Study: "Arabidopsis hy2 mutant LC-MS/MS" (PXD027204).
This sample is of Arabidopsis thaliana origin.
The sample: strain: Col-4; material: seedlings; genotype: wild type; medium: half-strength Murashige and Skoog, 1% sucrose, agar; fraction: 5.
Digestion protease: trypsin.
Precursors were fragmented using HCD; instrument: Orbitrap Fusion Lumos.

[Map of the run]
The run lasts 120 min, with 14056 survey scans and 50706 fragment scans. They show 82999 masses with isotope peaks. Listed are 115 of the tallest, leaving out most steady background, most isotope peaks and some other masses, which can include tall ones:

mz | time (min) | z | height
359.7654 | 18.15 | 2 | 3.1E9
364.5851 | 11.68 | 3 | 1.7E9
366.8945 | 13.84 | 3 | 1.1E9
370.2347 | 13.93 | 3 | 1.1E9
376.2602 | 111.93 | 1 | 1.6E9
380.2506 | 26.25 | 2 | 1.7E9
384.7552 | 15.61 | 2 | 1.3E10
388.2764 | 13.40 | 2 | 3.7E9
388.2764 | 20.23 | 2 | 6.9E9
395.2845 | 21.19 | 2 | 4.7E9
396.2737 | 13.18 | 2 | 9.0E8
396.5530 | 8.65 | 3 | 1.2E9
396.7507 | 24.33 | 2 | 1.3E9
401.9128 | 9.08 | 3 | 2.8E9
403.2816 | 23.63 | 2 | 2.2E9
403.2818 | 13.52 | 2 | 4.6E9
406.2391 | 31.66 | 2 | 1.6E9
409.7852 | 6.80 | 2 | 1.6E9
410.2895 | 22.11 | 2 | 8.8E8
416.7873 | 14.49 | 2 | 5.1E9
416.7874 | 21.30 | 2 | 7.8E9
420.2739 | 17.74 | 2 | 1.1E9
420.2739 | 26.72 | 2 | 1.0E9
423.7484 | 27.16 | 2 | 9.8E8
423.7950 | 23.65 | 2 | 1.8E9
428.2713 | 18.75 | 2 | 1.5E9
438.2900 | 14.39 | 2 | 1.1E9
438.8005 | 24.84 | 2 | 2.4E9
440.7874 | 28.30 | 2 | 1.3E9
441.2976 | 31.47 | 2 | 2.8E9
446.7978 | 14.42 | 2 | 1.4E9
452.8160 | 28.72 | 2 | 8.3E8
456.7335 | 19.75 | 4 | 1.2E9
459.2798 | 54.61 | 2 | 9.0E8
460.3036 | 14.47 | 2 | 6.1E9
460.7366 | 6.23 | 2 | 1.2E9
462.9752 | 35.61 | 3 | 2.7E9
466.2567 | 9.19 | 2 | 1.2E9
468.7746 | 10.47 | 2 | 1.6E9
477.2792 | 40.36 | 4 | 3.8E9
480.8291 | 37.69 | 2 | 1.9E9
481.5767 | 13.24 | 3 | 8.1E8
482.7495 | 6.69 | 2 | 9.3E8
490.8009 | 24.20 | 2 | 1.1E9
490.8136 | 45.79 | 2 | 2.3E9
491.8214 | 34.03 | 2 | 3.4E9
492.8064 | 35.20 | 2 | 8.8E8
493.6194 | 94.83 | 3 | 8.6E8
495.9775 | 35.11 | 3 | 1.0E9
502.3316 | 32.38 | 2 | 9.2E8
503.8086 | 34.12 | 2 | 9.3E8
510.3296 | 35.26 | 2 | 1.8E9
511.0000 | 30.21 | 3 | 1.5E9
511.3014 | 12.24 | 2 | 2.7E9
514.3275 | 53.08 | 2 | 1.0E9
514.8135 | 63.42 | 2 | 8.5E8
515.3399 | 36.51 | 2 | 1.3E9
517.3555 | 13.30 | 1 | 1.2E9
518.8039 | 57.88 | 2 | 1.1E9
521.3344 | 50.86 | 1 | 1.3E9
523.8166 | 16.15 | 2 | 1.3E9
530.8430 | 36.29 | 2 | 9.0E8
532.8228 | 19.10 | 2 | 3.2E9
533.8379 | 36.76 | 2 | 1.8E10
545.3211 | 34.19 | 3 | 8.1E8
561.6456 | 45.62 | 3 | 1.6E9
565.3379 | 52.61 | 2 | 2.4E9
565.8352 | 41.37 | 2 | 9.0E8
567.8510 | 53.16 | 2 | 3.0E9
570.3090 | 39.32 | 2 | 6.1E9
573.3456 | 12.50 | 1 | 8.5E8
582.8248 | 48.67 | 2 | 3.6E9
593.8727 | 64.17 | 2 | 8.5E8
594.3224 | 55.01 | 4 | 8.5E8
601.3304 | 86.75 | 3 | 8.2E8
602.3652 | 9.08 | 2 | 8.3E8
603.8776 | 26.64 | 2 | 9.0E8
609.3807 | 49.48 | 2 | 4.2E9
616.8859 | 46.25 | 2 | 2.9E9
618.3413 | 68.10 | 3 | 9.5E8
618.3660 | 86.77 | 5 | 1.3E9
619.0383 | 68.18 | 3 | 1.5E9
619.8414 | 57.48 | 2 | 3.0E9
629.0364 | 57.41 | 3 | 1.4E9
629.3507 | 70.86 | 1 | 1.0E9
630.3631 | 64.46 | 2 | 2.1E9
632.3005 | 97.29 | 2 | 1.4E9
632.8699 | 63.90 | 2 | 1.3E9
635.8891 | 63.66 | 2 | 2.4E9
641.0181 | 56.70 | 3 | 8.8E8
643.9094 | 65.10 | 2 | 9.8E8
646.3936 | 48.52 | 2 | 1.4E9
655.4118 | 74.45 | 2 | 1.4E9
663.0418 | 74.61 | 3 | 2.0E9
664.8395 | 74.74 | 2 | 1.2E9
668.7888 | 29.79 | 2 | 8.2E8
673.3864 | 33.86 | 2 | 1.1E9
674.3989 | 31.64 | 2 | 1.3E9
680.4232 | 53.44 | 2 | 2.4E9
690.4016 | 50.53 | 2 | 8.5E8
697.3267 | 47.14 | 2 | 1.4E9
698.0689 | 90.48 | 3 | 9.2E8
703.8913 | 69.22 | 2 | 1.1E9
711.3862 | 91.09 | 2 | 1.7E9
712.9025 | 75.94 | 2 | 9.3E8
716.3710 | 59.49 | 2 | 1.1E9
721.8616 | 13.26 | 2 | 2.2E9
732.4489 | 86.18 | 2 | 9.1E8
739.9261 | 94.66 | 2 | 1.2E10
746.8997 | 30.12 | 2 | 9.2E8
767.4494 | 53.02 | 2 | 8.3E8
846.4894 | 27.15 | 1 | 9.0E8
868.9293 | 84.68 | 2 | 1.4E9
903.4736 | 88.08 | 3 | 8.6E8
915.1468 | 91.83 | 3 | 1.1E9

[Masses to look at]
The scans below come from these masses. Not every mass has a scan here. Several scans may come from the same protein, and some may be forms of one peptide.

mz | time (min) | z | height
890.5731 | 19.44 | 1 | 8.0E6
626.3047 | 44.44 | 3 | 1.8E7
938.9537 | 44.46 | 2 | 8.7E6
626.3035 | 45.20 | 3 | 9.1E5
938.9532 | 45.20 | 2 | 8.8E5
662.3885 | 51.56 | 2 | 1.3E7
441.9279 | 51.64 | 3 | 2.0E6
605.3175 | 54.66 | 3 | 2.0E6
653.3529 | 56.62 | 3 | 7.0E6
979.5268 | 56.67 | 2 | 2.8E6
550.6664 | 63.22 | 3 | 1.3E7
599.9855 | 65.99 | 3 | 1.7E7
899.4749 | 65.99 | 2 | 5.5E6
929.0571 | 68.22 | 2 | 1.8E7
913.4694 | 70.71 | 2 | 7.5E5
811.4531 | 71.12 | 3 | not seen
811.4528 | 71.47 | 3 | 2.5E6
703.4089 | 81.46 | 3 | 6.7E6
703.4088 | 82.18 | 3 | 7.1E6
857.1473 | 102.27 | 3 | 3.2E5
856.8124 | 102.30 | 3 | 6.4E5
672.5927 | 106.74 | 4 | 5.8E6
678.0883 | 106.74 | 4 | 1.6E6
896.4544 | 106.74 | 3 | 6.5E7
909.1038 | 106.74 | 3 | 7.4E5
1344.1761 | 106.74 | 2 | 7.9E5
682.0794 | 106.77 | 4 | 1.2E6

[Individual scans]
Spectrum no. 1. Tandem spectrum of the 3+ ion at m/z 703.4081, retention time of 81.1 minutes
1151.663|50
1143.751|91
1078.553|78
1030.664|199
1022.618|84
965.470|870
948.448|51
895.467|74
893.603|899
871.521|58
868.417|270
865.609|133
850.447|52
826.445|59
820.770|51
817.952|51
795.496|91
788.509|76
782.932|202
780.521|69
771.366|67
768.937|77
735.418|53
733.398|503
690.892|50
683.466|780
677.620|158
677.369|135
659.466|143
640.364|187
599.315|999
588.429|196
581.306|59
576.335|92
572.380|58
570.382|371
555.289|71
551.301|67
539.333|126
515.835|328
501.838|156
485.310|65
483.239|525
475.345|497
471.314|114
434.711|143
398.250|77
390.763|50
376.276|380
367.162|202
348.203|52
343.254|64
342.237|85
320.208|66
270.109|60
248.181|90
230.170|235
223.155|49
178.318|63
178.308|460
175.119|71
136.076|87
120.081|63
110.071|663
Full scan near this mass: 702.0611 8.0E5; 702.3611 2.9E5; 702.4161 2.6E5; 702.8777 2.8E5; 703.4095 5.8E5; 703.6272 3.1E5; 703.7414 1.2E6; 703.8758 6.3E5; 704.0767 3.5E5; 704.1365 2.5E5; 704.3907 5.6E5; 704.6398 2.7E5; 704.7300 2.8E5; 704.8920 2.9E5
Assignments: {"y_1 +R": 175.12, "y_5": 599.32, "y_7 +GD": 771.37, "y_8 +P": 868.42, "y_8++": 434.71, "y_9 +P": 965.47, "y_9++": 483.24, "y_10 +L": 1078.55, "b_1 +(tmt)-I": 343.25, "b_2 +Q": 471.31, "b_3 +V": 570.38, "b_4 +I": 683.47, "b_5 +P": 780.52, "b_6 +L": 893.60, "b_7 +H": 1030.66, "b_7++": 515.84, "b_8 +L": 1143.75, "b_8++": 572.38, "y_5-H2O": 581.31, "y_9-NH3": 948.45, "a_6": 865.61, "PGD internal": 270.11, "PLH internal": 348.20, "PPGD internal": 367.16, "imm H": 110.07, "whole tag": 230.17}
Putative peptide: (tmt)-IQVIPLHLPPGDPTPER
Probability correct: 0.99
Other possibilities: none

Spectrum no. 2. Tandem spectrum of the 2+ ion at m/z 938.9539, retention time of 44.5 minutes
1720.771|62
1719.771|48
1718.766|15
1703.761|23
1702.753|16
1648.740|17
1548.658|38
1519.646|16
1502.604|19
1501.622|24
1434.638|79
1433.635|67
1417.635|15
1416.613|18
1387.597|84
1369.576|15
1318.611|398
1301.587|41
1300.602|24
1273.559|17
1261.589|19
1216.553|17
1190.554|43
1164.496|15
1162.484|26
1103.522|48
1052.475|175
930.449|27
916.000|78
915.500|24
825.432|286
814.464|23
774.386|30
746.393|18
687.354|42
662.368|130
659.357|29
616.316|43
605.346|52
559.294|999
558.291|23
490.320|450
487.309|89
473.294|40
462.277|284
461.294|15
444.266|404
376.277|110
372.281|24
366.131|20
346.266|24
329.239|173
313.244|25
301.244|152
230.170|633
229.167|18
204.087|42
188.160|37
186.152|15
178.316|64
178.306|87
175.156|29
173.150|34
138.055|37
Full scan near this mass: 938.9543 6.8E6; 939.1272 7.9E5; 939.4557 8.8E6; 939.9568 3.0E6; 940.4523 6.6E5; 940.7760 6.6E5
Assignments: {"y_1 +K(tmt)": 376.28, "y_2 +N": 490.32, "y_3 +D": 605.35, "y_4 +G": 662.37, "y_5 +Y": 825.43, "y_7 +YD": 1103.52, "y_8 +S": 1190.55, "y_9 +A": 1261.59, "y_10 +G": 1318.61, "y_11 +N(deam)": 1433.64, "y_12 +D": 1548.66, "b_1 +(tmt)-V": 329.24, "b_2 +D": 444.27, "b_3 +N(deam)": 559.29, "b_4 +G": 616.32, "b_5 +A": 687.35, "b_6 +S": 774.39, "b_8 +YD": 1052.48, "b_11 +YGD": 1387.60, "b_12 +N": 1501.62, "y_2-NH3": 473.29, "y_10-H2O": 1300.60, "y_10-NH3": 1301.59, "y_11-NH3": 1416.61, "b_11-H2O": 1369.58, "a_1": 301.24, "a_5": 659.36, "a_6": 746.39, "p-NH3++": 930.45, "SYD internal": 366.13, "whole tag": 230.17, "y_11 M+1": 1434.64}
Putative peptide: (tmt)-VDN(deam)GASYDYGDNK(tmt)
Probability correct: 0.99
Other possibilities: none

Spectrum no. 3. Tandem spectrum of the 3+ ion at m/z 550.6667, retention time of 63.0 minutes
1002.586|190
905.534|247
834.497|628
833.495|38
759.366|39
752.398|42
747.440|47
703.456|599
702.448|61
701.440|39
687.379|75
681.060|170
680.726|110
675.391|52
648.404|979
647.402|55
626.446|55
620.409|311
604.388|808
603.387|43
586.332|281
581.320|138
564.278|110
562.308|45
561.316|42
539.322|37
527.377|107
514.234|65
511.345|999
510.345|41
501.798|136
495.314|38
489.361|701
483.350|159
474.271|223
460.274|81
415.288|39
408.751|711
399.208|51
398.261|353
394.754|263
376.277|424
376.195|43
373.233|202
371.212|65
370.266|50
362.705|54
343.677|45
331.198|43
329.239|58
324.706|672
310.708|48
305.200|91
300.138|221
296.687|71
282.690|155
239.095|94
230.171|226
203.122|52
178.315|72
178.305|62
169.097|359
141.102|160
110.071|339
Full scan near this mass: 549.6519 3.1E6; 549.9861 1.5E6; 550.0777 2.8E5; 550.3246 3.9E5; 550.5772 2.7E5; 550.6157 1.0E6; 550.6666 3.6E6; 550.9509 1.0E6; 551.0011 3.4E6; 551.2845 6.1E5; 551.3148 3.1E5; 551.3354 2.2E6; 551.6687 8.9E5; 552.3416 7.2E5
Assignments: {"y_1 +K(tmt)": 376.28, "y_2 +L": 489.36, "y_3 +D": 604.39, "y_4 +V": 703.46, "y_5 +M": 834.50, "y_6 +A": 905.53, "y_7 +P": 1002.59, "y_7++": 501.80, "b_2 +(tmt)-PA": 398.26, "b_3 +I": 511.35, "b_4 +H": 648.40, "b_4++": 324.71, "b_5++ +P": 373.23, "b_6++ +A": 408.75, "b_7++ +M": 474.27, "b_9++ +VD": 581.32, "y_8-H2O++": 561.32, "a_2": 370.27, "a_3": 483.35, "a_4": 620.41, "PA-CO internal": 141.10, "PA internal": 169.10, "PAM internal": 300.14, "PAMV internal": 399.21, "PAMVD internal": 514.23, "imm H": 110.07, "whole tag": 230.17}
Putative peptide: (tmt)-PAIHPAMVDLK(tmt)
Probability correct: 0.99
Other possibilities: none

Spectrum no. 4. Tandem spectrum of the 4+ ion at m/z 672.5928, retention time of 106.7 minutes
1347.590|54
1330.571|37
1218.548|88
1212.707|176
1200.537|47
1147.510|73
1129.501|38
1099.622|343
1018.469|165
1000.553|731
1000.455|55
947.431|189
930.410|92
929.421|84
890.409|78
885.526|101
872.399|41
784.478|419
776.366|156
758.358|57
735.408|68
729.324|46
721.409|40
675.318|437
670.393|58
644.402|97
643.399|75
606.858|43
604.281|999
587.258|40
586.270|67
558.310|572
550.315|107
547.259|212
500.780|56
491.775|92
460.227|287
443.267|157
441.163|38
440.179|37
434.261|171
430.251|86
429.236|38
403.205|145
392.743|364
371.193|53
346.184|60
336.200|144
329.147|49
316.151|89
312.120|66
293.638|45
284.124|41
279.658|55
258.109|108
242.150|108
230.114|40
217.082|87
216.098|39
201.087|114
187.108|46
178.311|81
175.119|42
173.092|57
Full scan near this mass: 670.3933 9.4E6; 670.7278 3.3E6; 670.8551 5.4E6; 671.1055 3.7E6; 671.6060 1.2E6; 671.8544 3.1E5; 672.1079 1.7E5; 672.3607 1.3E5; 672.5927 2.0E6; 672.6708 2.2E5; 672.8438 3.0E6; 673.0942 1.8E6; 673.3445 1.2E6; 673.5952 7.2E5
Assignments: {"y_1 +R": 175.12, "y_4 +GGG": 346.18, "y_5 +G": 403.21, "y_6 +G": 460.23, "y_7 +S": 547.26, "y_8 +G": 604.28, "y_9 +A": 675.32, "y_10 +T": 776.37, "y_11 +N": 890.41, "y_12 +G": 947.43, "y_13 +A": 1018.47, "y_14 +E": 1147.51, "y_15 +A": 1218.55, "y_16 +E": 1347.59, "b_2 +(tmt)-AE": 430.25, "b_3 +Q": 558.31, "b_5 +LI": 784.48, "b_6 +T": 885.53, "b_7 +D": 1000.55, "b_8 +V": 1099.62, "b_9 +L": 1212.71, "y_8-H2O": 586.27, "y_8-NH3": 587.26, "y_8-H2O++": 293.64, "y_10-H2O": 758.36, "y_11-H2O": 872.40, "y_12-H2O": 929.42, "y_12-NH3": 930.41, "y_13-H2O": 1000.46, "y_14-H2O": 1129.50, "y_15-H2O": 1200.54, "y_16-NH3": 1330.57, "y_17-H2O++": 729.32, "TA internal": 173.09, "EA internal": 201.09, "NT internal": 216.10, "TD internal": 217.08, "TAG internal": 230.11, "QL internal": 242.15, "EQ internal": 258.11, "TDV internal": 316.15, "QEA internal": 329.15, "EQL internal": 371.19, "ITDV internal": 429.24}
Putative peptide: (tmt)-AEQLITDVLQEAEAGNTAGSGGGGGR
Probability correct: 0.99
Other possibilities: none

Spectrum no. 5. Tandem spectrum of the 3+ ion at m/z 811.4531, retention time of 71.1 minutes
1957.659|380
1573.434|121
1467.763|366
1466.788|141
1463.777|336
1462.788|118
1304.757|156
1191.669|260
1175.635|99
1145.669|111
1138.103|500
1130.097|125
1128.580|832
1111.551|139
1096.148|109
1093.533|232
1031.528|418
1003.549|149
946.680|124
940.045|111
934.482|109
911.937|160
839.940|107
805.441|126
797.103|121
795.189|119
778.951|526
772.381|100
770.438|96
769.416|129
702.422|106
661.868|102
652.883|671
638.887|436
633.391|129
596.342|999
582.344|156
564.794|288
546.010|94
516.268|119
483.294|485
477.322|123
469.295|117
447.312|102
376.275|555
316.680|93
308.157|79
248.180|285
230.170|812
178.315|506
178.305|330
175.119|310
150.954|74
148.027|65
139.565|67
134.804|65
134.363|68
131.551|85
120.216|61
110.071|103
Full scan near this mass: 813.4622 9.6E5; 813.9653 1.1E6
Assignments: {"y_1 +R": 175.12, "y_8": 934.48, "y_9 +P": 1031.53, "y_9++": 516.27, "y_10 +P": 1128.58, "y_10++": 564.79, "y_13 +PEL": 1467.76, "b_4++": 483.29, "b_6 +PE": 1191.67, "b_6++": 596.34, "b_7 +L": 1304.76, "b_7++": 652.88, "y_10-NH3": 1111.55, "p-H2O+++": 805.44, "whole tag": 230.17}
Putative peptide: (tmt)-SQYK(tmt)PELPPC(cam)LQGTTVR
Probability correct: 0.90
Other possibilities: none

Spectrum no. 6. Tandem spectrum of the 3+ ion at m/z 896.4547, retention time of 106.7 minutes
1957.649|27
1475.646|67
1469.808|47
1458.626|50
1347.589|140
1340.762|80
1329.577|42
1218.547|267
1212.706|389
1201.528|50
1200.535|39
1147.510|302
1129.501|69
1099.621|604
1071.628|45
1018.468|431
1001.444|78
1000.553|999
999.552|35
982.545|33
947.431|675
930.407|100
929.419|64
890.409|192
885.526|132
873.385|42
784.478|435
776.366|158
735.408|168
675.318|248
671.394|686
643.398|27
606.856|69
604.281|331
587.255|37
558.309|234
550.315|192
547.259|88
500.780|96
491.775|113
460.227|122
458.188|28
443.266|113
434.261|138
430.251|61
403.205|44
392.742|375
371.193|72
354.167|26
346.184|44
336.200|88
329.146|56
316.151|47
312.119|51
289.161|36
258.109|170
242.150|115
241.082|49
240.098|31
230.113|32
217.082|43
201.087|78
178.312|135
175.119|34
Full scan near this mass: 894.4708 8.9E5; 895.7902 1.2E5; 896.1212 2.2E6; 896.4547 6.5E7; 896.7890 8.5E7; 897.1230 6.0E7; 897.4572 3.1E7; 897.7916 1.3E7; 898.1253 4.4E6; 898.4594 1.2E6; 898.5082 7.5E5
The same neutral mass as scan 4, at another charge and at about the same time. Shared peaks include scan 4's y_9, y_10, y_11, y_12, y_13, y_14, y_15 and y_16.
Assignments: {"y_1 +R": 175.12, "y_3 +GG": 289.16, "y_4 +G": 346.18, "y_5 +G": 403.21, "y_6 +G": 460.23, "y_7 +S": 547.26, "y_8 +G": 604.28, "y_9 +A": 675.32, "y_10 +T": 776.37, "y_11 +N": 890.41, "y_12 +G": 947.43, "y_13 +A": 1018.47, "y_14 +E": 1147.51, "y_15 +A": 1218.55, "y_16 +E": 1347.59, "y_17 +Q": 1475.65, "b_2 +(tmt)-AE": 430.25, "b_3 +Q": 558.31, "b_4 +L": 671.39, "b_5 +I": 784.48, "b_6 +T": 885.53, "b_7 +D": 1000.55, "b_8 +V": 1099.62, "b_9 +L": 1212.71, "b_10 +Q": 1340.76, "b_11 +E": 1469.81, "y_8-NH3": 587.26, "y_11-NH3": 873.39, "y_12-H2O": 929.42, "y_12-NH3": 930.41, "y_13-NH3": 1001.44, "y_14-H2O": 1129.50, "y_15-H2O": 1200.54, "y_15-NH3": 1201.53, "y_16-H2O": 1329.58, "y_17-NH3": 1458.63, "b_7-H2O": 982.55, "a_4": 643.40, "a_8": 1071.63, "EA internal": 201.09, "TD internal": 217.08, "TAG internal": 230.11, "EQ-H2O internal": 240.10, "QL internal": 242.15, "EQ internal": 258.11, "TDV internal": 316.15, "QEA internal": 329.15, "EQL internal": 371.19, "QEAE internal": 458.19}
Putative peptide: (tmt)-AEQLITDVLQEAEAGNTAGSGGGGGR
Probability correct: 0.99
Other possibilities: none

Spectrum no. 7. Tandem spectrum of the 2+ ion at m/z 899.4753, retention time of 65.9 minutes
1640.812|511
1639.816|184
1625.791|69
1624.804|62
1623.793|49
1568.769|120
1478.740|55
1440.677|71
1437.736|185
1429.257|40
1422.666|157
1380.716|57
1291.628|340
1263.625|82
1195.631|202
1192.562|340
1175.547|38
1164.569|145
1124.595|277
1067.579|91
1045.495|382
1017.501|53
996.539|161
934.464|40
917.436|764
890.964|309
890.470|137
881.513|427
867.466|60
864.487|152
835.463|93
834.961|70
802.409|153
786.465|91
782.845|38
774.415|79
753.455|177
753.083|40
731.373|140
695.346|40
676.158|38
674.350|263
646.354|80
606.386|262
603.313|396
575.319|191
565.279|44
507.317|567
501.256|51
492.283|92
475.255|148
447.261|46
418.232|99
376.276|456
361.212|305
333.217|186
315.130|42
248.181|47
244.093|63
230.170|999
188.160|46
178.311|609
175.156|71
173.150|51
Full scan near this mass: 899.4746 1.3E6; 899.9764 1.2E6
Assignments: {"y_1 +K(tmt)": 376.28, "y_2 +M": 507.32, "y_3 +V": 606.39, "y_4 +F": 753.46, "y_5 +Q": 881.51, "y_6 +D": 996.54, "y_7 +A": 1067.58, "y_8 +G": 1124.60, "y_9 +A": 1195.63, "y_11 +GQ": 1380.72, "y_12 +G": 1437.74, "b_1 +(tmt)-M": 361.21, "b_2 +G": 418.23, "b_3 +G": 475.26, "b_4 +Q": 603.31, "b_5 +A": 674.35, "b_6 +G": 731.37, "b_7 +A": 802.41, "b_8 +D": 917.44, "b_9 +Q": 1045.50, "b_10 +F": 1192.56, "b_11 +V": 1291.63, "b_12 +M": 1422.67, "y_5-NH3": 864.49, "b_10-NH3": 1175.55, "a_1": 333.22, "a_3": 447.26, "a_4": 575.32, "a_5": 646.35, "a_7": 774.42, "a_9": 1017.50, "a_10": 1164.57, "p-H2O++": 890.47, "p-NH3++": 890.96, "DQ internal": 244.09, "ADQ internal": 315.13, "whole tag": 230.17}
Putative peptide: (tmt)-MGGQAGADQFVMK(tmt)
Probability correct: 0.99
Other possibilities: none

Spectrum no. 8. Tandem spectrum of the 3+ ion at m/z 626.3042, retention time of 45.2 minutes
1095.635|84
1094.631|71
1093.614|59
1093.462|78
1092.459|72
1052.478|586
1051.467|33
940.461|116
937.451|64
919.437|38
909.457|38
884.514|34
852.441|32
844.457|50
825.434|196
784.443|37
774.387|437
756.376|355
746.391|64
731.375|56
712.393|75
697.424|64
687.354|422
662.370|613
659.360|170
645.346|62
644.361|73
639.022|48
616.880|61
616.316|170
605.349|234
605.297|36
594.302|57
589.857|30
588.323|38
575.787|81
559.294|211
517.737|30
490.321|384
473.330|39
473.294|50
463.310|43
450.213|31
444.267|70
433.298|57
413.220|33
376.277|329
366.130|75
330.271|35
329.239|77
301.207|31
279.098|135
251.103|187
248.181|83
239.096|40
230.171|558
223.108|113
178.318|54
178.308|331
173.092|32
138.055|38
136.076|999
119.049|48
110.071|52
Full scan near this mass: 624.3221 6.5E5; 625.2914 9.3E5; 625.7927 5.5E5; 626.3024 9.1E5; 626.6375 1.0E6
Same neutral mass as scan 2, at another charge. Shared peaks include scan 2's b_5, b_6, b_8, y_1, y_2, y_3, y_4 and y_5.
Assignments: {"y_1 +K(tmt)": 376.28, "y_2 +N": 490.32, "y_3 +D": 605.35, "y_4 +G": 662.37, "y_5 +Y": 825.43, "y_5++": 413.22, "y_6 +D": 940.46, "b_1 +(tmt)-V": 329.24, "b_2 +D": 444.27, "b_3 +N(deam)": 559.29, "b_4 +G": 616.32, "b_5 +A": 687.35, "b_6 +S": 774.39, "b_7 +Y": 937.45, "b_8 +D": 1052.48, "y_2-NH3": 473.29, "y_3-NH3": 588.32, "y_4-H2O": 644.36, "y_4-NH3": 645.35, "b_6-H2O": 756.38, "b_7-H2O": 919.44, "a_5": 659.36, "a_6": 746.39, "a_7": 909.46, "SY-CO internal": 223.11, "SY internal": 251.10, "YD internal": 279.10, "SYD internal": 366.13, "imm Y": 136.08, "whole tag": 230.17}
Putative peptide: (tmt)-VDN(deam)GASYDYGDNK(tmt)
Probability correct: 0.99
Other possibilities: none

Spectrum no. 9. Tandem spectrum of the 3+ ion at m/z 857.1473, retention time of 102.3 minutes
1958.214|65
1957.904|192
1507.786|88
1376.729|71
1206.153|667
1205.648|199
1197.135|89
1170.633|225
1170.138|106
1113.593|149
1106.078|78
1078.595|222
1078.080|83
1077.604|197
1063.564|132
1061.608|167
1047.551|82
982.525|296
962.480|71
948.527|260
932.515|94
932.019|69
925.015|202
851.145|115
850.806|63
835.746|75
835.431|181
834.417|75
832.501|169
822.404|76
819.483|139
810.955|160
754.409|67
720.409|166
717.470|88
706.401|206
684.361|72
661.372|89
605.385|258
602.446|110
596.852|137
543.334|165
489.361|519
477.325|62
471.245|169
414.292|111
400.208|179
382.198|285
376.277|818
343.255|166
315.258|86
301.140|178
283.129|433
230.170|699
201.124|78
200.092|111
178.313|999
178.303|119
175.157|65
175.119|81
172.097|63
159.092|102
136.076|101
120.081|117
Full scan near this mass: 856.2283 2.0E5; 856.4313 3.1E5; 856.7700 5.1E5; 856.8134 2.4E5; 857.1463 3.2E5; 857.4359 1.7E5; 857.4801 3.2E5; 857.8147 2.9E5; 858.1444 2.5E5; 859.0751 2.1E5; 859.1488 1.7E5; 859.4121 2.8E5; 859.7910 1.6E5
Assignments: {"y_1 +K(tmt)": 376.28, "y_2 +T": 477.33, "y_3 +Q": 605.39, "y_4 +D": 720.41, "y_5 +D": 835.43, "y_6++ +K(tmt)": 596.85, "y_7++ +E": 661.37, "y_8++ +W": 754.41, "y_9++ +L": 810.96, "y_11++ +LE": 932.02, "y_13++ +EY": 1078.08, "y_14++ +A": 1113.59, "b_1 +(tmt)-L": 343.26, "b_2 +A": 414.29, "b_3 +E": 543.33, "b_4 +Y": 706.40, "b_5 +L": 819.48, "b_6 +E": 948.53, "b_7 +L": 1061.61, "b_9 +WE": 1376.73, "b_11++ +K(tmt)D": 925.02, "b_12++ +D": 982.53, "a_1": 315.26, "p-H2O+++": 850.81, "p-NH3+++": 851.15, "imm Y": 136.08, "imm W": 159.09, "whole tag": 230.17, "y_11++ M+1": 932.52}
Putative peptide: (tmt)-LAEYLELWEK(tmt)DDQTK(tmt) as its M+1 isotope
Probability correct: 0.99
Other possibilities: none

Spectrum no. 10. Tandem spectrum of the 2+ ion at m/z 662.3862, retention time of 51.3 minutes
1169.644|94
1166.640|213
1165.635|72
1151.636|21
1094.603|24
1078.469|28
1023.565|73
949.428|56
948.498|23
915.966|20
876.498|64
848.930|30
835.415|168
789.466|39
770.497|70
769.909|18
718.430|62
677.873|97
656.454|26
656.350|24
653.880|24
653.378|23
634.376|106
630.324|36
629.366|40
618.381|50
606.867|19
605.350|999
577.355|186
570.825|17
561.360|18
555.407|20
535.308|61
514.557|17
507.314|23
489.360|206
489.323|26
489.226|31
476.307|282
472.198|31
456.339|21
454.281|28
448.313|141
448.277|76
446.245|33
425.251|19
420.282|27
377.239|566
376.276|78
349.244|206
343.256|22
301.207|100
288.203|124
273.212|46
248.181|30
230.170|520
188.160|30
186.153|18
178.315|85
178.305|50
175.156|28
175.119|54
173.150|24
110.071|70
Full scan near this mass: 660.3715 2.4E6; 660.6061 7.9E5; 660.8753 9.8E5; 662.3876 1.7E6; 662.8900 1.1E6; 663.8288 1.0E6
Assignments: {"y_1 +K(tmt)": 376.28, "y_2 +L": 489.36, "y_5 +GGD": 718.43, "y_6 +A": 789.47, "y_7 +S": 876.50, "y_8 +F": 1023.57, "b_1 +(tmt)-A": 301.21, "b_2 +F": 448.28, "b_3 +S": 535.31, "b_7": 835.42, "b_8 +L": 948.50, "a_1": 273.21, "a_2": 420.28, "a_3": 507.31, "p-H2O++": 653.38, "p-NH3++": 653.88, "whole tag": 230.17}
Putative peptide: (tmt)-AFSAGGDLK(tmt)
Probability correct: 0.99
Other possibilities: none

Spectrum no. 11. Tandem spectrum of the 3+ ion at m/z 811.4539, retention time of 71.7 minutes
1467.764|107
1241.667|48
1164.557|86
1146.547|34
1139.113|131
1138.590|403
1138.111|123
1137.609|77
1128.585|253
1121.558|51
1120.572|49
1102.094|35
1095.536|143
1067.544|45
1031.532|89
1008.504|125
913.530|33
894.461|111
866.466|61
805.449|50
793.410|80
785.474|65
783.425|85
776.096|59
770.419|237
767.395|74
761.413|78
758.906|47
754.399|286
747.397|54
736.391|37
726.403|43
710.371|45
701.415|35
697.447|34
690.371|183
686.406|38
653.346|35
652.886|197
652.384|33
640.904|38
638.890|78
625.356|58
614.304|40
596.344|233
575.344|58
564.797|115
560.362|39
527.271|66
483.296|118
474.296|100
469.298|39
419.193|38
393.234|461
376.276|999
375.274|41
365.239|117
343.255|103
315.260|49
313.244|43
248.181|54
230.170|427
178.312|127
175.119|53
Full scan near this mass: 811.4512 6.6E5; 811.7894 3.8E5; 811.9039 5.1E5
Same precursor as scan 5. Recurring here: scan 5's b_4++, b_6++, b_7++, y_1, y_9, y_10, y_10++ and y_13.
Assignments: {"y_1 +R": 175.12, "y_9": 1031.53, "y_10 +P": 1128.59, "y_10++": 564.80, "y_11 +L": 1241.67, "y_13 +PE": 1467.76, "b_4++": 483.30, "b_6++ +PE": 596.34, "b_7++ +L": 652.89, "b_8++ +P": 701.42, "b_4-H2O++": 474.30, "p-H2O+++": 805.45, "whole tag": 230.17}
Putative peptide: (tmt)-SQYK(tmt)PELPPC(cam)LQGTTVR
Probability correct: 0.90
Other possibilities: none

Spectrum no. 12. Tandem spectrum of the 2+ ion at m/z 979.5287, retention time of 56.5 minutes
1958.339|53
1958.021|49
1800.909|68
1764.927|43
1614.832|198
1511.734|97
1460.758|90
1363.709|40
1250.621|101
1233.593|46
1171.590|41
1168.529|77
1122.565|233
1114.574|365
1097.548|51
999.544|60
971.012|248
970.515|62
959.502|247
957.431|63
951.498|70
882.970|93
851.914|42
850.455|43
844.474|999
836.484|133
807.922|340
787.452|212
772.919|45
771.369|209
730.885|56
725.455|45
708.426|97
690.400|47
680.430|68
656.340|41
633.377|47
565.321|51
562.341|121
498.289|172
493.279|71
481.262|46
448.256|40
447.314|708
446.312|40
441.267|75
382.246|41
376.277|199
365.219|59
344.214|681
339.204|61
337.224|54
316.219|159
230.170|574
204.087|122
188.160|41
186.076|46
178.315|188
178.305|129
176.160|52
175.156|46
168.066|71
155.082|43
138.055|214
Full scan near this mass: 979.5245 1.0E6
Assignments: {"y_1 +K(tmt)": 376.28, "y_2 +A": 447.31, "y_3 +D": 562.34, "y_4 +A": 633.38, "y_5 +G": 690.40, "y_6 +P": 787.45, "y_7 +G": 844.47, "y_8 +D": 959.50, "y_9 +Y": 1122.57, "y_10 +Q": 1250.62, "y_11 +L": 1363.71, "y_12 +P": 1460.76, "y_12++": 730.89, "y_14 +PG": 1614.83, "y_14++": 807.92, "b_1 +(tmt)-N": 344.21, "b_2 +P": 441.27, "b_3 +G": 498.29, "b_5 +PL": 708.43, "b_6 +Q": 836.48, "b_7 +Y": 999.54, "b_8 +D": 1114.57, "b_9 +G": 1171.59, "b_13": 1511.73, "y_10-NH3": 1233.59, "b_3-NH3": 481.26, "b_8-NH3": 1097.55, "a_1": 316.22, "a_5": 680.43, "p-H2O++": 970.52, "p-NH3++": 971.01, "PG internal": 155.08, "PLQ internal": 339.20, "PGPL internal": 365.22, "PGPLQ internal": 493.28, "PGPLQY internal": 656.34, "whole tag": 230.17}
Putative peptide: (tmt)-NPGPLQYDGPGADAK(tmt)
Probability correct: 0.99
Other possibilities: none

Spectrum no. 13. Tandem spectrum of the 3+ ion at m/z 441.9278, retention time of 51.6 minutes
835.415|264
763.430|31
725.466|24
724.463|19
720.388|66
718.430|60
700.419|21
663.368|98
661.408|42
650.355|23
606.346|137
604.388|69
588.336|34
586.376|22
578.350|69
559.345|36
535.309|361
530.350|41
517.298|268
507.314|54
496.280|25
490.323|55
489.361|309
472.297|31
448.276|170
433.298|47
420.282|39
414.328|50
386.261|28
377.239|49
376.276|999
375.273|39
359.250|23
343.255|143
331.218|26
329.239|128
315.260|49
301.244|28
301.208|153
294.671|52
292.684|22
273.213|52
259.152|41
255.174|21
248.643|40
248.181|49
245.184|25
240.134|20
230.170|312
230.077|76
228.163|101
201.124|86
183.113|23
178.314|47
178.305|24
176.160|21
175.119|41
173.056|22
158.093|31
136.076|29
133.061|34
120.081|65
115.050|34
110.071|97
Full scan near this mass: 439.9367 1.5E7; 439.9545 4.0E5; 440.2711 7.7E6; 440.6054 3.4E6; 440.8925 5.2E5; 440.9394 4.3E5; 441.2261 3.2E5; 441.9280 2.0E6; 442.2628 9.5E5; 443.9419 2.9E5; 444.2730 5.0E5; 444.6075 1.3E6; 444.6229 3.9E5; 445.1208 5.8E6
The same neutral mass as scan 10, at another charge and at about the same time. Recurring here: scan 10's b_1, b_2, b_3, b_7, y_1, y_2 and y_5.
Assignments: {"y_1 +K(tmt)": 376.28, "y_2 +L": 489.36, "y_2++": 245.18, "y_3 +D": 604.39, "y_4 +G": 661.41, "y_5 +G": 718.43, "b_1 +(tmt)-A": 301.21, "b_2 +F": 448.28, "b_3 +S": 535.31, "b_4 +A": 606.35, "b_5 +G": 663.37, "b_6 +G": 720.39, "b_7 +D": 835.42, "y_1-NH3": 359.25, "y_3-H2O": 586.38, "y_5-H2O": 700.42, "b_3-H2O": 517.30, "b_4-H2O": 588.34, "a_1": 273.21, "a_2": 420.28, "a_3": 507.31, "a_4": 578.35, "GG internal": 115.05, "GD internal": 173.06, "GGD internal": 230.08, "imm F": 120.08, "whole tag": 230.17}
Putative peptide: (tmt)-AFSAGGDLK(tmt)
Probability correct: 0.99
Other possibilities: none

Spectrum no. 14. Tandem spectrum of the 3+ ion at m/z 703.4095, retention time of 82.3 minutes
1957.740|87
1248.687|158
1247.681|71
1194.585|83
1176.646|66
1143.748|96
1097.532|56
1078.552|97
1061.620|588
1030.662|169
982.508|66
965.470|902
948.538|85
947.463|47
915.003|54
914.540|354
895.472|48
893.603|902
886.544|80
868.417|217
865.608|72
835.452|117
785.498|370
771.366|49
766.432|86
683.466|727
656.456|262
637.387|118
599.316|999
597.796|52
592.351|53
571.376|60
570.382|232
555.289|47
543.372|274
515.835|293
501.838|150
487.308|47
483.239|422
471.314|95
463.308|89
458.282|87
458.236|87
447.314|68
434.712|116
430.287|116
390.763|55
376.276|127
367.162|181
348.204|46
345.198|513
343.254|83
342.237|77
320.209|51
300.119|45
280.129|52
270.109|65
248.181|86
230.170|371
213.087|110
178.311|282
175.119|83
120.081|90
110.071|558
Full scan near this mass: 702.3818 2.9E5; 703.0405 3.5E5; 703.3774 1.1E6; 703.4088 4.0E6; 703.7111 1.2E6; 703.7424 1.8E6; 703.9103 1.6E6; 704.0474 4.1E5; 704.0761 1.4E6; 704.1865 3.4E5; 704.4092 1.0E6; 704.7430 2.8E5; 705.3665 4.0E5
The same precursor as scan 1. The peaks in common include that scan's y_1, y_5, y_7, y_8, y_8++, y_9, y_9++ and y_10.
Assignments: {"y_1 +R": 175.12, "y_5": 599.32, "y_7 +GD": 771.37, "y_8 +P": 868.42, "y_8++": 434.71, "y_9 +P": 965.47, "y_9++": 483.24, "y_10 +L": 1078.55, "b_1 +(tmt)-I": 343.25, "b_2 +Q": 471.31, "b_3 +V": 570.38, "b_4 +I": 683.47, "b_6 +PL": 893.60, "b_7 +H": 1030.66, "b_7++": 515.84, "b_8 +L": 1143.75, "y_9-H2O": 947.46, "a_6": 865.61, "DP internal": 213.09, "PGD internal": 270.11, "PLH internal": 348.20, "PPGD internal": 367.16, "imm H": 110.07, "whole tag": 230.17}
Putative peptide: (tmt)-IQVIPLHLPPGDPTPER
Probability correct: 0.99
Other possibilities: none

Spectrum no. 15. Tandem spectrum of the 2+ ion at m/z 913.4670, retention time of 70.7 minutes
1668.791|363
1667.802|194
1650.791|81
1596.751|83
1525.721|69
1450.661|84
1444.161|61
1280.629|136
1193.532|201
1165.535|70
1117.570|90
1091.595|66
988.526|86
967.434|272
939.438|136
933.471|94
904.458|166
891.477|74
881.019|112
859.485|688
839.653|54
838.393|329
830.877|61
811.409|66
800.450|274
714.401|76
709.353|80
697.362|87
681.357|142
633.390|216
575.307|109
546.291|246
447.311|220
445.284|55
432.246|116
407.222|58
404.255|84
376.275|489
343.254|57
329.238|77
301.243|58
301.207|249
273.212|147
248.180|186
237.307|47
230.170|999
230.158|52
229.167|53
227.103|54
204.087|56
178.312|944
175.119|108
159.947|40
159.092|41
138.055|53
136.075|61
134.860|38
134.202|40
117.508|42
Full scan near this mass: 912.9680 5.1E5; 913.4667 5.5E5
Assignments: {"y_1 +K(tmt)": 376.28, "y_2 +A": 447.31, "y_3 +W": 633.39, "y_5 +PE": 859.49, "y_6 +E": 988.53, "y_7 +E": 1117.57, "y_8 +Y": 1280.63, "y_10 +MN": 1525.72, "b_1 +(tmt)-A": 301.21, "b_2 +M": 432.25, "b_3 +N": 546.29, "b_4 +Y": 709.35, "b_5 +E": 838.39, "b_6 +E": 967.43, "b_8 +PE": 1193.53, "a_1": 273.21, "a_2": 404.26, "a_4": 681.36, "a_6": 939.44, "a_8": 1165.54, "p-H2O++": 904.46, "EP internal": 227.10, "imm Y": 136.08, "imm W": 159.09, "whole tag": 230.17}
Putative peptide: (tmt)-AMNYEEPEWAK(tmt)
Probability correct: 0.99
Other possibilities: none

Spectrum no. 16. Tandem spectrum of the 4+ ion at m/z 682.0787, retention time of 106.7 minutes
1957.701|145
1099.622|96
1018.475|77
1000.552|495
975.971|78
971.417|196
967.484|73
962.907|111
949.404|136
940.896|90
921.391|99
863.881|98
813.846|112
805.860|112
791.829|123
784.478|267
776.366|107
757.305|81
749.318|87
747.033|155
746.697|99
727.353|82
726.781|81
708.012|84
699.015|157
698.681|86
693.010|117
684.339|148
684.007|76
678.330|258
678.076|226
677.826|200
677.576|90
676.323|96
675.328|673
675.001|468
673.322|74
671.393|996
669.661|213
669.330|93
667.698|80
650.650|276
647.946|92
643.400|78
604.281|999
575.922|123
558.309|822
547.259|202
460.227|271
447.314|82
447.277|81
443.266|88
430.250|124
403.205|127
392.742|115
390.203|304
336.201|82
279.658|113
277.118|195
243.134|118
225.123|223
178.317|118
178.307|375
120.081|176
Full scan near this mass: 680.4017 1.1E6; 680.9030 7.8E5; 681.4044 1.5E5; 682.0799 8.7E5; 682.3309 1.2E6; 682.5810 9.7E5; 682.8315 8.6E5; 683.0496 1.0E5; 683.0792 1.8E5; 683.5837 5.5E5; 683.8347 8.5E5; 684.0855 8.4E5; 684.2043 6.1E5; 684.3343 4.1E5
Against scan 6, the neutral mass is about 37.94 Da heavier. Shared peaks include that scan's b_7, b_8, y_5, y_6, y_7, y_8, y_10 and y_13.
Assignments: {"y_5": 403.21, "y_6 +G": 460.23, "y_7 +S": 547.26, "y_8 +G": 604.28, "y_10 +TA": 776.37, "y_13 +AGN": 1018.48, "y_17++": 757.31, "y_18++ +L": 813.85, "y_21++ +TDV": 971.42, "b_2 +(tmt)-AE": 430.25, "b_3 +Q": 558.31, "b_4 +L": 671.39, "b_5 +I": 784.48, "b_7 +TD": 1000.55, "b_8 +V": 1099.62, "y_21-NH3++": 962.91, "a_4": 643.40, "p-H2O++++": 677.58, "p-NH3++++": 677.83, "p-NH3++++ M+1": 678.08, "p-NH3++++ M+2": 678.33}
Putative peptide: (tmt)-AEQLITDVLQEAEAGNTAGSGGGGGR plus a calcium ion in place of two protons (+37.947 Da), site not determined
Probability correct: 0.90
Other possibilities: none

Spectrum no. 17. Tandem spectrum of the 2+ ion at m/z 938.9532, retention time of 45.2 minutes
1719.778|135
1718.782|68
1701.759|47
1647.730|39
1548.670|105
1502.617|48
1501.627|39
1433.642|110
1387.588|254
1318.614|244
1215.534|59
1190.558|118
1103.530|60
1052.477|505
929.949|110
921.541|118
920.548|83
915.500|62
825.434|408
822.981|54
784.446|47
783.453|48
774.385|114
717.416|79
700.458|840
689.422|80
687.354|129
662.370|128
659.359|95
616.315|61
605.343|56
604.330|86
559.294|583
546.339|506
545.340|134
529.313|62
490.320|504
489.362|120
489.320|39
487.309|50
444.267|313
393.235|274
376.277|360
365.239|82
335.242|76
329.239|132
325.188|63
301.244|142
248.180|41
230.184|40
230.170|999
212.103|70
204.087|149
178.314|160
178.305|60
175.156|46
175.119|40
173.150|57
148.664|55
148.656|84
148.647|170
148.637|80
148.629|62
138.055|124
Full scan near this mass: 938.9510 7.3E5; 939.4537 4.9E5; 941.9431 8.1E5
Same neutral mass as scan 8, at another charge and at about the same time. The peaks in common include scan 8's b_5, b_6, b_8, y_1, y_2, y_3, y_4 and y_5.
Assignments: {"y_1 +K(tmt)": 376.28, "y_2 +N": 490.32, "y_3 +D": 605.34, "y_4 +G": 662.37, "y_5 +Y": 825.43, "y_7 +YD": 1103.53, "y_8 +S": 1190.56, "y_10 +GA": 1318.61, "y_11 +N(deam)": 1433.64, "y_12 +D": 1548.67, "b_1 +(tmt)-V": 329.24, "b_2 +D": 444.27, "b_3 +N(deam)": 559.29, "b_4 +G": 616.32, "b_5 +A": 687.35, "b_6 +S": 774.39, "b_8 +YD": 1052.48, "b_9 +Y": 1215.53, "b_11 +GD": 1387.59, "b_12 +N": 1501.63, "a_1": 301.24, "a_5": 659.36, "p-H2O++": 929.95, "whole tag": 230.17}
Putative peptide: (tmt)-VDN(deam)GASYDYGDNK(tmt)
Probability correct: 0.99
Other possibilities: none

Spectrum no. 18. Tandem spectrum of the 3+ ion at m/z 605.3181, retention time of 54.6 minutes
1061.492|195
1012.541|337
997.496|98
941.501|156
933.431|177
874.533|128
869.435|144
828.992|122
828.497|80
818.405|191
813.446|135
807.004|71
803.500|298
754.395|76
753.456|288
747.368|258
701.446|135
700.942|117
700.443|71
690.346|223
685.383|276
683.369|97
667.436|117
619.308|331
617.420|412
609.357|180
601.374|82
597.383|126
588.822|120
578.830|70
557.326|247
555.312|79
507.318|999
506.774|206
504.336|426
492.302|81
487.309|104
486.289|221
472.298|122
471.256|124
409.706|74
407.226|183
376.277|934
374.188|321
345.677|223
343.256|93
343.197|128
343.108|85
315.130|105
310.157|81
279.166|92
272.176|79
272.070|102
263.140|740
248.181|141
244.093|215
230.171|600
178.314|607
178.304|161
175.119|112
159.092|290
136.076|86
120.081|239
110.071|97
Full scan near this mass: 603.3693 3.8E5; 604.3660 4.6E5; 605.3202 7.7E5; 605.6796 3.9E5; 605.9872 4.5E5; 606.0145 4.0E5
Relative to scan 7, this peptide measures about 16.00 Da heavier. The peaks in common include scan 7's y_1, y_2 and y_4. Shifted by that mass: scan 7's b_4 to 619.31, b_5 to 690.35, b_6 to 747.37, b_7 to 818.41, b_8 to 933.43.
Assignments: {"y_1 +K(tmt)": 376.28, "y_2 +M": 507.32, "y_4 +FV": 753.46, "b_4": 619.31, "b_5 +A": 690.35, "b_6 +G": 747.37, "b_7 +A": 818.41, "b_8 +D": 933.43, "b_9 +Q": 1061.49, "b_4-CH4SO": 555.31, "b_6-CH4SO": 683.37, "b_8-CH4SO": 869.44, "b_9-CH4SO": 997.50, "GAD internal": 244.09, "ADQ internal": 315.13, "imm F": 120.08, "whole tag": 230.17}
Putative peptide: (tmt)-M(ox)GGQAGADQFVMK(tmt)
Probability correct: 0.99
Other possibilities: none
Likely also present: (tmt)-QQAQQQAWLQK(tmt), charge 3, m/z 605.68; its peaks: b_2 486.29, y_2 504.34, b_3 557.33, y_3 617.42, b_4 685.38, y_4 803.50, b_5 813.45, y_5 874.53, b_6 941.50, b_7 1012.54

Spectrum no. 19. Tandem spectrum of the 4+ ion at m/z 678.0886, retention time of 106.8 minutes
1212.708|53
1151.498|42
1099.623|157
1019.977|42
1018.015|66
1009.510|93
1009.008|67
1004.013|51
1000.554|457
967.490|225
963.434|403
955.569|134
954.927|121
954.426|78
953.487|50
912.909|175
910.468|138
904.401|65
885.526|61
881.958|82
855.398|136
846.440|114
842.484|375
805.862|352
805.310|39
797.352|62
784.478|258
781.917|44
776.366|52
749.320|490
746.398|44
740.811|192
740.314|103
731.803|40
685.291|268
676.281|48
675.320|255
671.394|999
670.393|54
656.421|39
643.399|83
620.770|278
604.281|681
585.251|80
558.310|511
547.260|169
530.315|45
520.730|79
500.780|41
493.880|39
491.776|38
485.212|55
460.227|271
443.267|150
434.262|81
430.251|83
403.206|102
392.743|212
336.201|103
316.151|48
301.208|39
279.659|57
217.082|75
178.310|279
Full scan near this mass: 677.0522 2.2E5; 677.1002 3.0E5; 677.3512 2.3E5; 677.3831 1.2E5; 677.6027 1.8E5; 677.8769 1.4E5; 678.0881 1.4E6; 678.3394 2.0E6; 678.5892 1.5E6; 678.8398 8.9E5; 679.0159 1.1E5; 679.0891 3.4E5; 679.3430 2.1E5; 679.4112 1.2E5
Assignments: nothing assigned
Putative peptide: unknown

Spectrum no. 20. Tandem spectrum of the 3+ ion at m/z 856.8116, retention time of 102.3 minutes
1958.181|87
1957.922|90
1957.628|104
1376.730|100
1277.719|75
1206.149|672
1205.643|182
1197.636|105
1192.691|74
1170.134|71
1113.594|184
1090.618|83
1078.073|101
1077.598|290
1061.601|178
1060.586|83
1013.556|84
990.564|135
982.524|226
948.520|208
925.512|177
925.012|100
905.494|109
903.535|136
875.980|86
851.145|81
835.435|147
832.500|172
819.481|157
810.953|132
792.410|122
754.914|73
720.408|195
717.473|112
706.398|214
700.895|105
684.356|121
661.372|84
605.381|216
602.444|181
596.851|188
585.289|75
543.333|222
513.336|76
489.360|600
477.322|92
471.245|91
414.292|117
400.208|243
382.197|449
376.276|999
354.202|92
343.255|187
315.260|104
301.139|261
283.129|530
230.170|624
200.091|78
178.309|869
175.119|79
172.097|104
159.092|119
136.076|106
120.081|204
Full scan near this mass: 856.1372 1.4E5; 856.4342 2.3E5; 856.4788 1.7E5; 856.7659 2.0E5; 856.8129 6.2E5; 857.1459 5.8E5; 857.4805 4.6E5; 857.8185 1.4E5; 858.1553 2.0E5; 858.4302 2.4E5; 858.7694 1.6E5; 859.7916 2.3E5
Assignments: {"y_1 +K(tmt)": 376.28, "y_2 +T": 477.32, "y_3 +Q": 605.38, "y_4 +D": 720.41, "y_5 +D": 835.44, "y_6 +K(tmt)": 1192.69, "y_6++": 596.85, "y_7++ +E": 661.37, "y_9++ +LW": 810.95, "y_12++ +YLE": 1013.56, "y_13++ +E": 1078.07, "y_14++ +A": 1113.59, "b_1 +(tmt)-L": 343.26, "b_2 +A": 414.29, "b_3 +E": 543.33, "b_4 +Y": 706.40, "b_5 +L": 819.48, "b_6 +E": 948.52, "b_7 +L": 1061.60, "b_9 +WE": 1376.73, "b_11++ +K(tmt)D": 925.01, "b_12++ +D": 982.52, "a_1": 315.26, "imm Y": 136.08, "imm W": 159.09, "whole tag": 230.17, "b_11++ M+1": 925.51}
Putative peptide: (tmt)-LAEYLELWEK(tmt)DDQTK(tmt)
Probability correct: 0.99
Other possibilities: none

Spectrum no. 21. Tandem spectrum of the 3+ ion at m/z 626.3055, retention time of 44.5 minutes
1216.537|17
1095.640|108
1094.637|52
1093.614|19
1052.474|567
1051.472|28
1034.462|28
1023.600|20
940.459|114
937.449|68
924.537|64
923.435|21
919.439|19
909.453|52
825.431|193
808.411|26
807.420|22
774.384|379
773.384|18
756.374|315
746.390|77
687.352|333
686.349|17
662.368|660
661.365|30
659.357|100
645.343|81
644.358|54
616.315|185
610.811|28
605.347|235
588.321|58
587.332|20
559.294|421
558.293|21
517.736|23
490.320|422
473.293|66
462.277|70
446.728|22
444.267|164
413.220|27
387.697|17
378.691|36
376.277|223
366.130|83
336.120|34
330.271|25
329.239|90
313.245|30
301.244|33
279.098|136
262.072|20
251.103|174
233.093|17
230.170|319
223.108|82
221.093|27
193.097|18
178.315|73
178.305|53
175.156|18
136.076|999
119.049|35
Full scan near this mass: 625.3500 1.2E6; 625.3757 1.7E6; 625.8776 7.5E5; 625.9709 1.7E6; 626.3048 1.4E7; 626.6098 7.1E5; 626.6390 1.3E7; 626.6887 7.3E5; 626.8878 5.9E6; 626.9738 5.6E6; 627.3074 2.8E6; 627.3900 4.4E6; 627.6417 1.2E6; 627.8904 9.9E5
Same neutral mass as scan 2, at another charge and at about the same time. Recurring here: scan 2's b_5, b_6, b_8, y_1, y_2, y_3, y_4 and y_5.
Assignments: {"y_1 +K(tmt)": 376.28, "y_2 +N": 490.32, "y_3 +D": 605.35, "y_4 +G": 662.37, "y_5 +Y": 825.43, "y_5++": 413.22, "y_6 +D": 940.46, "b_1 +(tmt)-V": 329.24, "b_2 +D": 444.27, "b_3 +N(deam)": 559.29, "b_4 +G": 616.32, "b_5 +A": 687.35, "b_6 +S": 774.38, "b_7 +Y": 937.45, "b_8 +D": 1052.47, "y_2-NH3": 473.29, "y_3-H2O": 587.33, "y_3-NH3": 588.32, "y_4-H2O": 644.36, "y_4-NH3": 645.34, "y_5-H2O": 807.42, "y_5-NH3": 808.41, "y_6-NH3": 923.44, "b_6-H2O": 756.37, "b_7-H2O": 919.44, "b_8-H2O": 1034.46, "a_1": 301.24, "a_5": 659.36, "a_6": 746.39, "a_7": 909.45, "YG-CO internal": 193.10, "YG internal": 221.09, "SY-CO internal": 223.11, "SY-H2O internal": 233.09, "SY internal": 251.10, "YD internal": 279.10, "DYG internal": 336.12, "SYD internal": 366.13, "imm Y": 136.08, "whole tag": 230.17}
Putative peptide: (tmt)-VDN(deam)GASYDYGDNK(tmt)
Probability correct: 0.99
Other possibilities: none

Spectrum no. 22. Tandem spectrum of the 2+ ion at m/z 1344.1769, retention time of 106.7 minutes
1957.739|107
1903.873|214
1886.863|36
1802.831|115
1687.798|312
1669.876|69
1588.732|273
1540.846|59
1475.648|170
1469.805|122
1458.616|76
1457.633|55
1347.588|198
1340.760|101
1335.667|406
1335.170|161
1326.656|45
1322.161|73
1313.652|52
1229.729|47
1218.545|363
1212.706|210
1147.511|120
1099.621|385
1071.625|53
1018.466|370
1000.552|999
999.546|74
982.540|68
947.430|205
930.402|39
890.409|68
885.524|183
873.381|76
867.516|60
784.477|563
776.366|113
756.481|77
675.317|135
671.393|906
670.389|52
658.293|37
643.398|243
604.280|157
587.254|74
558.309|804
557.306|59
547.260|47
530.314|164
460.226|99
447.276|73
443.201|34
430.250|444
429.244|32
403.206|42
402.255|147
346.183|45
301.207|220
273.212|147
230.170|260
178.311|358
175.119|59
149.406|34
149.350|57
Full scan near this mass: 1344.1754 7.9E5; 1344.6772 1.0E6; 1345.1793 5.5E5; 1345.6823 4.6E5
Same neutral mass as scan 4, in a different charge state and at about the same time. Shared peaks include that scan's y_9, y_10, y_11, y_12, y_13, y_14, y_15 and y_16.
Assignments: {"y_1 +R": 175.12, "y_4 +GGG": 346.18, "y_5 +G": 403.21, "y_6 +G": 460.23, "y_7 +S": 547.26, "y_8 +G": 604.28, "y_9 +A": 675.32, "y_10 +T": 776.37, "y_11 +N": 890.41, "y_12 +G": 947.43, "y_13 +A": 1018.47, "y_14 +E": 1147.51, "y_15 +A": 1218.55, "y_16 +E": 1347.59, "y_17 +Q": 1475.65, "y_18 +L": 1588.73, "y_19 +V": 1687.80, "y_20 +D": 1802.83, "y_21 +T": 1903.87, "b_1 +(tmt)-A": 301.21, "b_2 +E": 430.25, "b_3 +Q": 558.31, "b_4 +L": 671.39, "b_5 +I": 784.48, "b_6 +T": 885.52, "b_7 +D": 1000.55, "b_8 +V": 1099.62, "b_9 +L": 1212.71, "b_10 +Q": 1340.76, "b_11 +E": 1469.81, "b_12 +A": 1540.85, "b_13 +E": 1669.88, "y_6-NH3": 443.20, "y_8-NH3": 587.25, "y_9-NH3": 658.29, "y_11-NH3": 873.38, "y_12-NH3": 930.40, "y_17-H2O": 1457.63, "y_17-NH3": 1458.62, "y_21-NH3": 1886.86, "b_6-H2O": 867.52, "b_7-H2O": 982.54, "a_1": 273.21, "a_2": 402.26, "a_3": 530.31, "a_4": 643.40, "a_5": 756.48, "a_8": 1071.63, "p-H2O++": 1335.17, "p-NH3++": 1335.67, "whole tag": 230.17}
Putative peptide: (tmt)-AEQLITDVLQEAEAGNTAGSGGGGGR
Probability correct: 0.99
Other possibilities: none

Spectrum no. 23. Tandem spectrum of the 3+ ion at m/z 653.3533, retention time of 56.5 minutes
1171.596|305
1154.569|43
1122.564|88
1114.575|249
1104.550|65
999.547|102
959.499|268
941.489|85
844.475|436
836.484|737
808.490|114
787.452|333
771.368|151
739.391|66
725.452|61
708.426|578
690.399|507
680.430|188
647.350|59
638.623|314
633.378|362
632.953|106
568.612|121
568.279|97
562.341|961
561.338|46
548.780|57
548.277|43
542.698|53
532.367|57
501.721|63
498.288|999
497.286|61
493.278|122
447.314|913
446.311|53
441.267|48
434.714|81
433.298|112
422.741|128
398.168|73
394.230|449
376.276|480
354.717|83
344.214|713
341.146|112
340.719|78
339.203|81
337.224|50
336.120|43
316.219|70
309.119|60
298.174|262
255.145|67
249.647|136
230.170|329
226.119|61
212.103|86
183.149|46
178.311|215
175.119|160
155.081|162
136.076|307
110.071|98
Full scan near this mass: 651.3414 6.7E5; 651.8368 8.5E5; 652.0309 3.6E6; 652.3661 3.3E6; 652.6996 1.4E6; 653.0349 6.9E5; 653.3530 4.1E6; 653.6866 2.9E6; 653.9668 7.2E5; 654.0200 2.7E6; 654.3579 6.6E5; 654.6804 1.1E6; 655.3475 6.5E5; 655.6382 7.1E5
Same neutral mass as scan 12, in a different charge state and at about the same time. Recurring here: scan 12's y_2, y_3, y_4, y_5, y_6, y_7, y_8 and y_9.
Assignments: {"y_1 +K(tmt)": 376.28, "y_2 +A": 447.31, "y_3 +D": 562.34, "y_4 +A": 633.38, "y_5 +G": 690.40, "y_6 +P": 787.45, "y_6++": 394.23, "y_7 +G": 844.48, "y_7++": 422.74, "y_8 +D": 959.50, "y_9 +Y": 1122.56, "b_1 +(tmt)-N": 344.21, "b_2 +P": 441.27, "b_3 +G": 498.29, "b_5 +PL": 708.43, "b_6 +Q": 836.48, "b_7 +Y": 999.55, "b_8 +D": 1114.58, "b_9 +G": 1171.60, "y_8-H2O": 941.49, "y_9-H2O": 1104.55, "b_9-NH3": 1154.57, "a_1": 316.22, "a_5": 680.43, "a_6": 808.49, "p-H2O+++": 647.35, "PG internal": 155.08, "GPG internal": 212.10, "PGA internal": 226.12, "YDG internal": 336.12, "PLQ internal": 339.20, "PGAD internal": 341.15, "PGPLQ internal": 493.28, "imm Y": 136.08, "whole tag": 230.17}
Putative peptide: (tmt)-NPGPLQYDGPGADAK(tmt)
Probability correct: 0.99
Other possibilities: none

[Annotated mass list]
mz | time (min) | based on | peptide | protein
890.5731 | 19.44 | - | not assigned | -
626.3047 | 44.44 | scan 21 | (tmt)-VDN(deam)GASYDYGDNK(tmt) | K Homology domain-containing protein (A0A5S9X187)
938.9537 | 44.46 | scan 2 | (tmt)-VDN(deam)GASYDYGDNK(tmt) | K Homology domain-containing protein (A0A5S9X187)
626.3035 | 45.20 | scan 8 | (tmt)-VDN(deam)GASYDYGDNK(tmt) | K Homology domain-containing protein (A0A5S9X187)
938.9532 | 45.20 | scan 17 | (tmt)-VDN(deam)GASYDYGDNK(tmt) | K Homology domain-containing protein (A0A5S9X187)
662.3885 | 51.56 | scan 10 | (tmt)-AFSAGGDLK(tmt) | At1g06550
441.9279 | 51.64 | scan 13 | (tmt)-AFSAGGDLK(tmt) | At1g06550
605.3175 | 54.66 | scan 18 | (tmt)-M(ox)GGQAGADQFVMK(tmt) | K Homology domain-containing protein (A0A5S9X187)
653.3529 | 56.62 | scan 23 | (tmt)-NPGPLQYDGPGADAK(tmt) | PFP-ALPHA1
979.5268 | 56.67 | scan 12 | (tmt)-NPGPLQYDGPGADAK(tmt) | PFP-ALPHA1
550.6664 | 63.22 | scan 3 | (tmt)-PAIHPAMVDLK(tmt) | PFP-ALPHA1
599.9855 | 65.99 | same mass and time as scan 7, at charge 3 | (tmt)-MGGQAGADQFVMK(tmt) | K Homology domain-containing protein (A0A5S9X187)
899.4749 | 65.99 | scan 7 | (tmt)-MGGQAGADQFVMK(tmt) | K Homology domain-containing protein (A0A5S9X187)
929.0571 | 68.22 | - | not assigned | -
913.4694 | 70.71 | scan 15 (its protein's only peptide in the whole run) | (tmt)-AMNYEEPEWAK(tmt) | JJJ1 (rests on one peptide)
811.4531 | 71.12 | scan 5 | (tmt)-SQYK(tmt)PELPPC(cam)LQGTTVR | PFP-ALPHA1
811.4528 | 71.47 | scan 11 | (tmt)-SQYK(tmt)PELPPC(cam)LQGTTVR | PFP-ALPHA1
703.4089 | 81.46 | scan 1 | (tmt)-IQVIPLHLPPGDPTPER | K Homology domain-containing protein (A0A5S9X187)
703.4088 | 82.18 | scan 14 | (tmt)-IQVIPLHLPPGDPTPER | K Homology domain-containing protein (A0A5S9X187)
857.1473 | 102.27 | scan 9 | (tmt)-LAEYLELWEK(tmt)DDQTK(tmt) as its M+1 isotope | At1g06550
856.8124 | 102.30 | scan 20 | (tmt)-LAEYLELWEK(tmt)DDQTK(tmt) | At1g06550
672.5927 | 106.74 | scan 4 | (tmt)-AEQLITDVLQEAEAGNTAGSGGGGGR | K Homology domain-containing protein (A0A5S9X187)
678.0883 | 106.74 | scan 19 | not assigned | -
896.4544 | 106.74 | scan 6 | (tmt)-AEQLITDVLQEAEAGNTAGSGGGGGR | K Homology domain-containing protein (A0A5S9X187)
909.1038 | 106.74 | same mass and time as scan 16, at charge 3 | (tmt)-AEQLITDVLQEAEAGNTAGSGGGGGR with a calcium ion in place of two protons (+37.947 Da); the site is not settled | K Homology domain-containing protein (A0A5S9X187)
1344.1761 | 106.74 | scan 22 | (tmt)-AEQLITDVLQEAEAGNTAGSGGGGGR | K Homology domain-containing protein (A0A5S9X187)
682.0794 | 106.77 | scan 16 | (tmt)-AEQLITDVLQEAEAGNTAGSGGGGGR plus a calcium ion in place of two protons (+37.947 Da), site not determined | K Homology domain-containing protein (A0A5S9X187)

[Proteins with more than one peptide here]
- Scans 1, 2, 4, 6, 7, 8, 14, 16, 17, 18, 21 and 22: 4 peptides of K Homology domain-containing protein (C24_LOCUS8841, A0A5S9X187). These scans cover residues 92-104, 196-221, 223-235 and 263-279 of its 637 residues.
- Scans 3, 5, 11, 12 and 23: 3 peptides of Pyrophosphate--fructose 6-phosphate 1-phosphotransferase subunit alpha 1 (PFP-ALPHA1, Q9SYP2). These scans cover residues 19-35, 507-517 and 539-553 of its 614 residues.
- Scans 9, 10, 13 and 20: 2 peptides of 3-hydroxyisobutyryl-CoA hydrolase-like protein 5 (At1g06550, Q9SHJ8). These scans cover residues 43-57 and 67-75 of its 387 residues.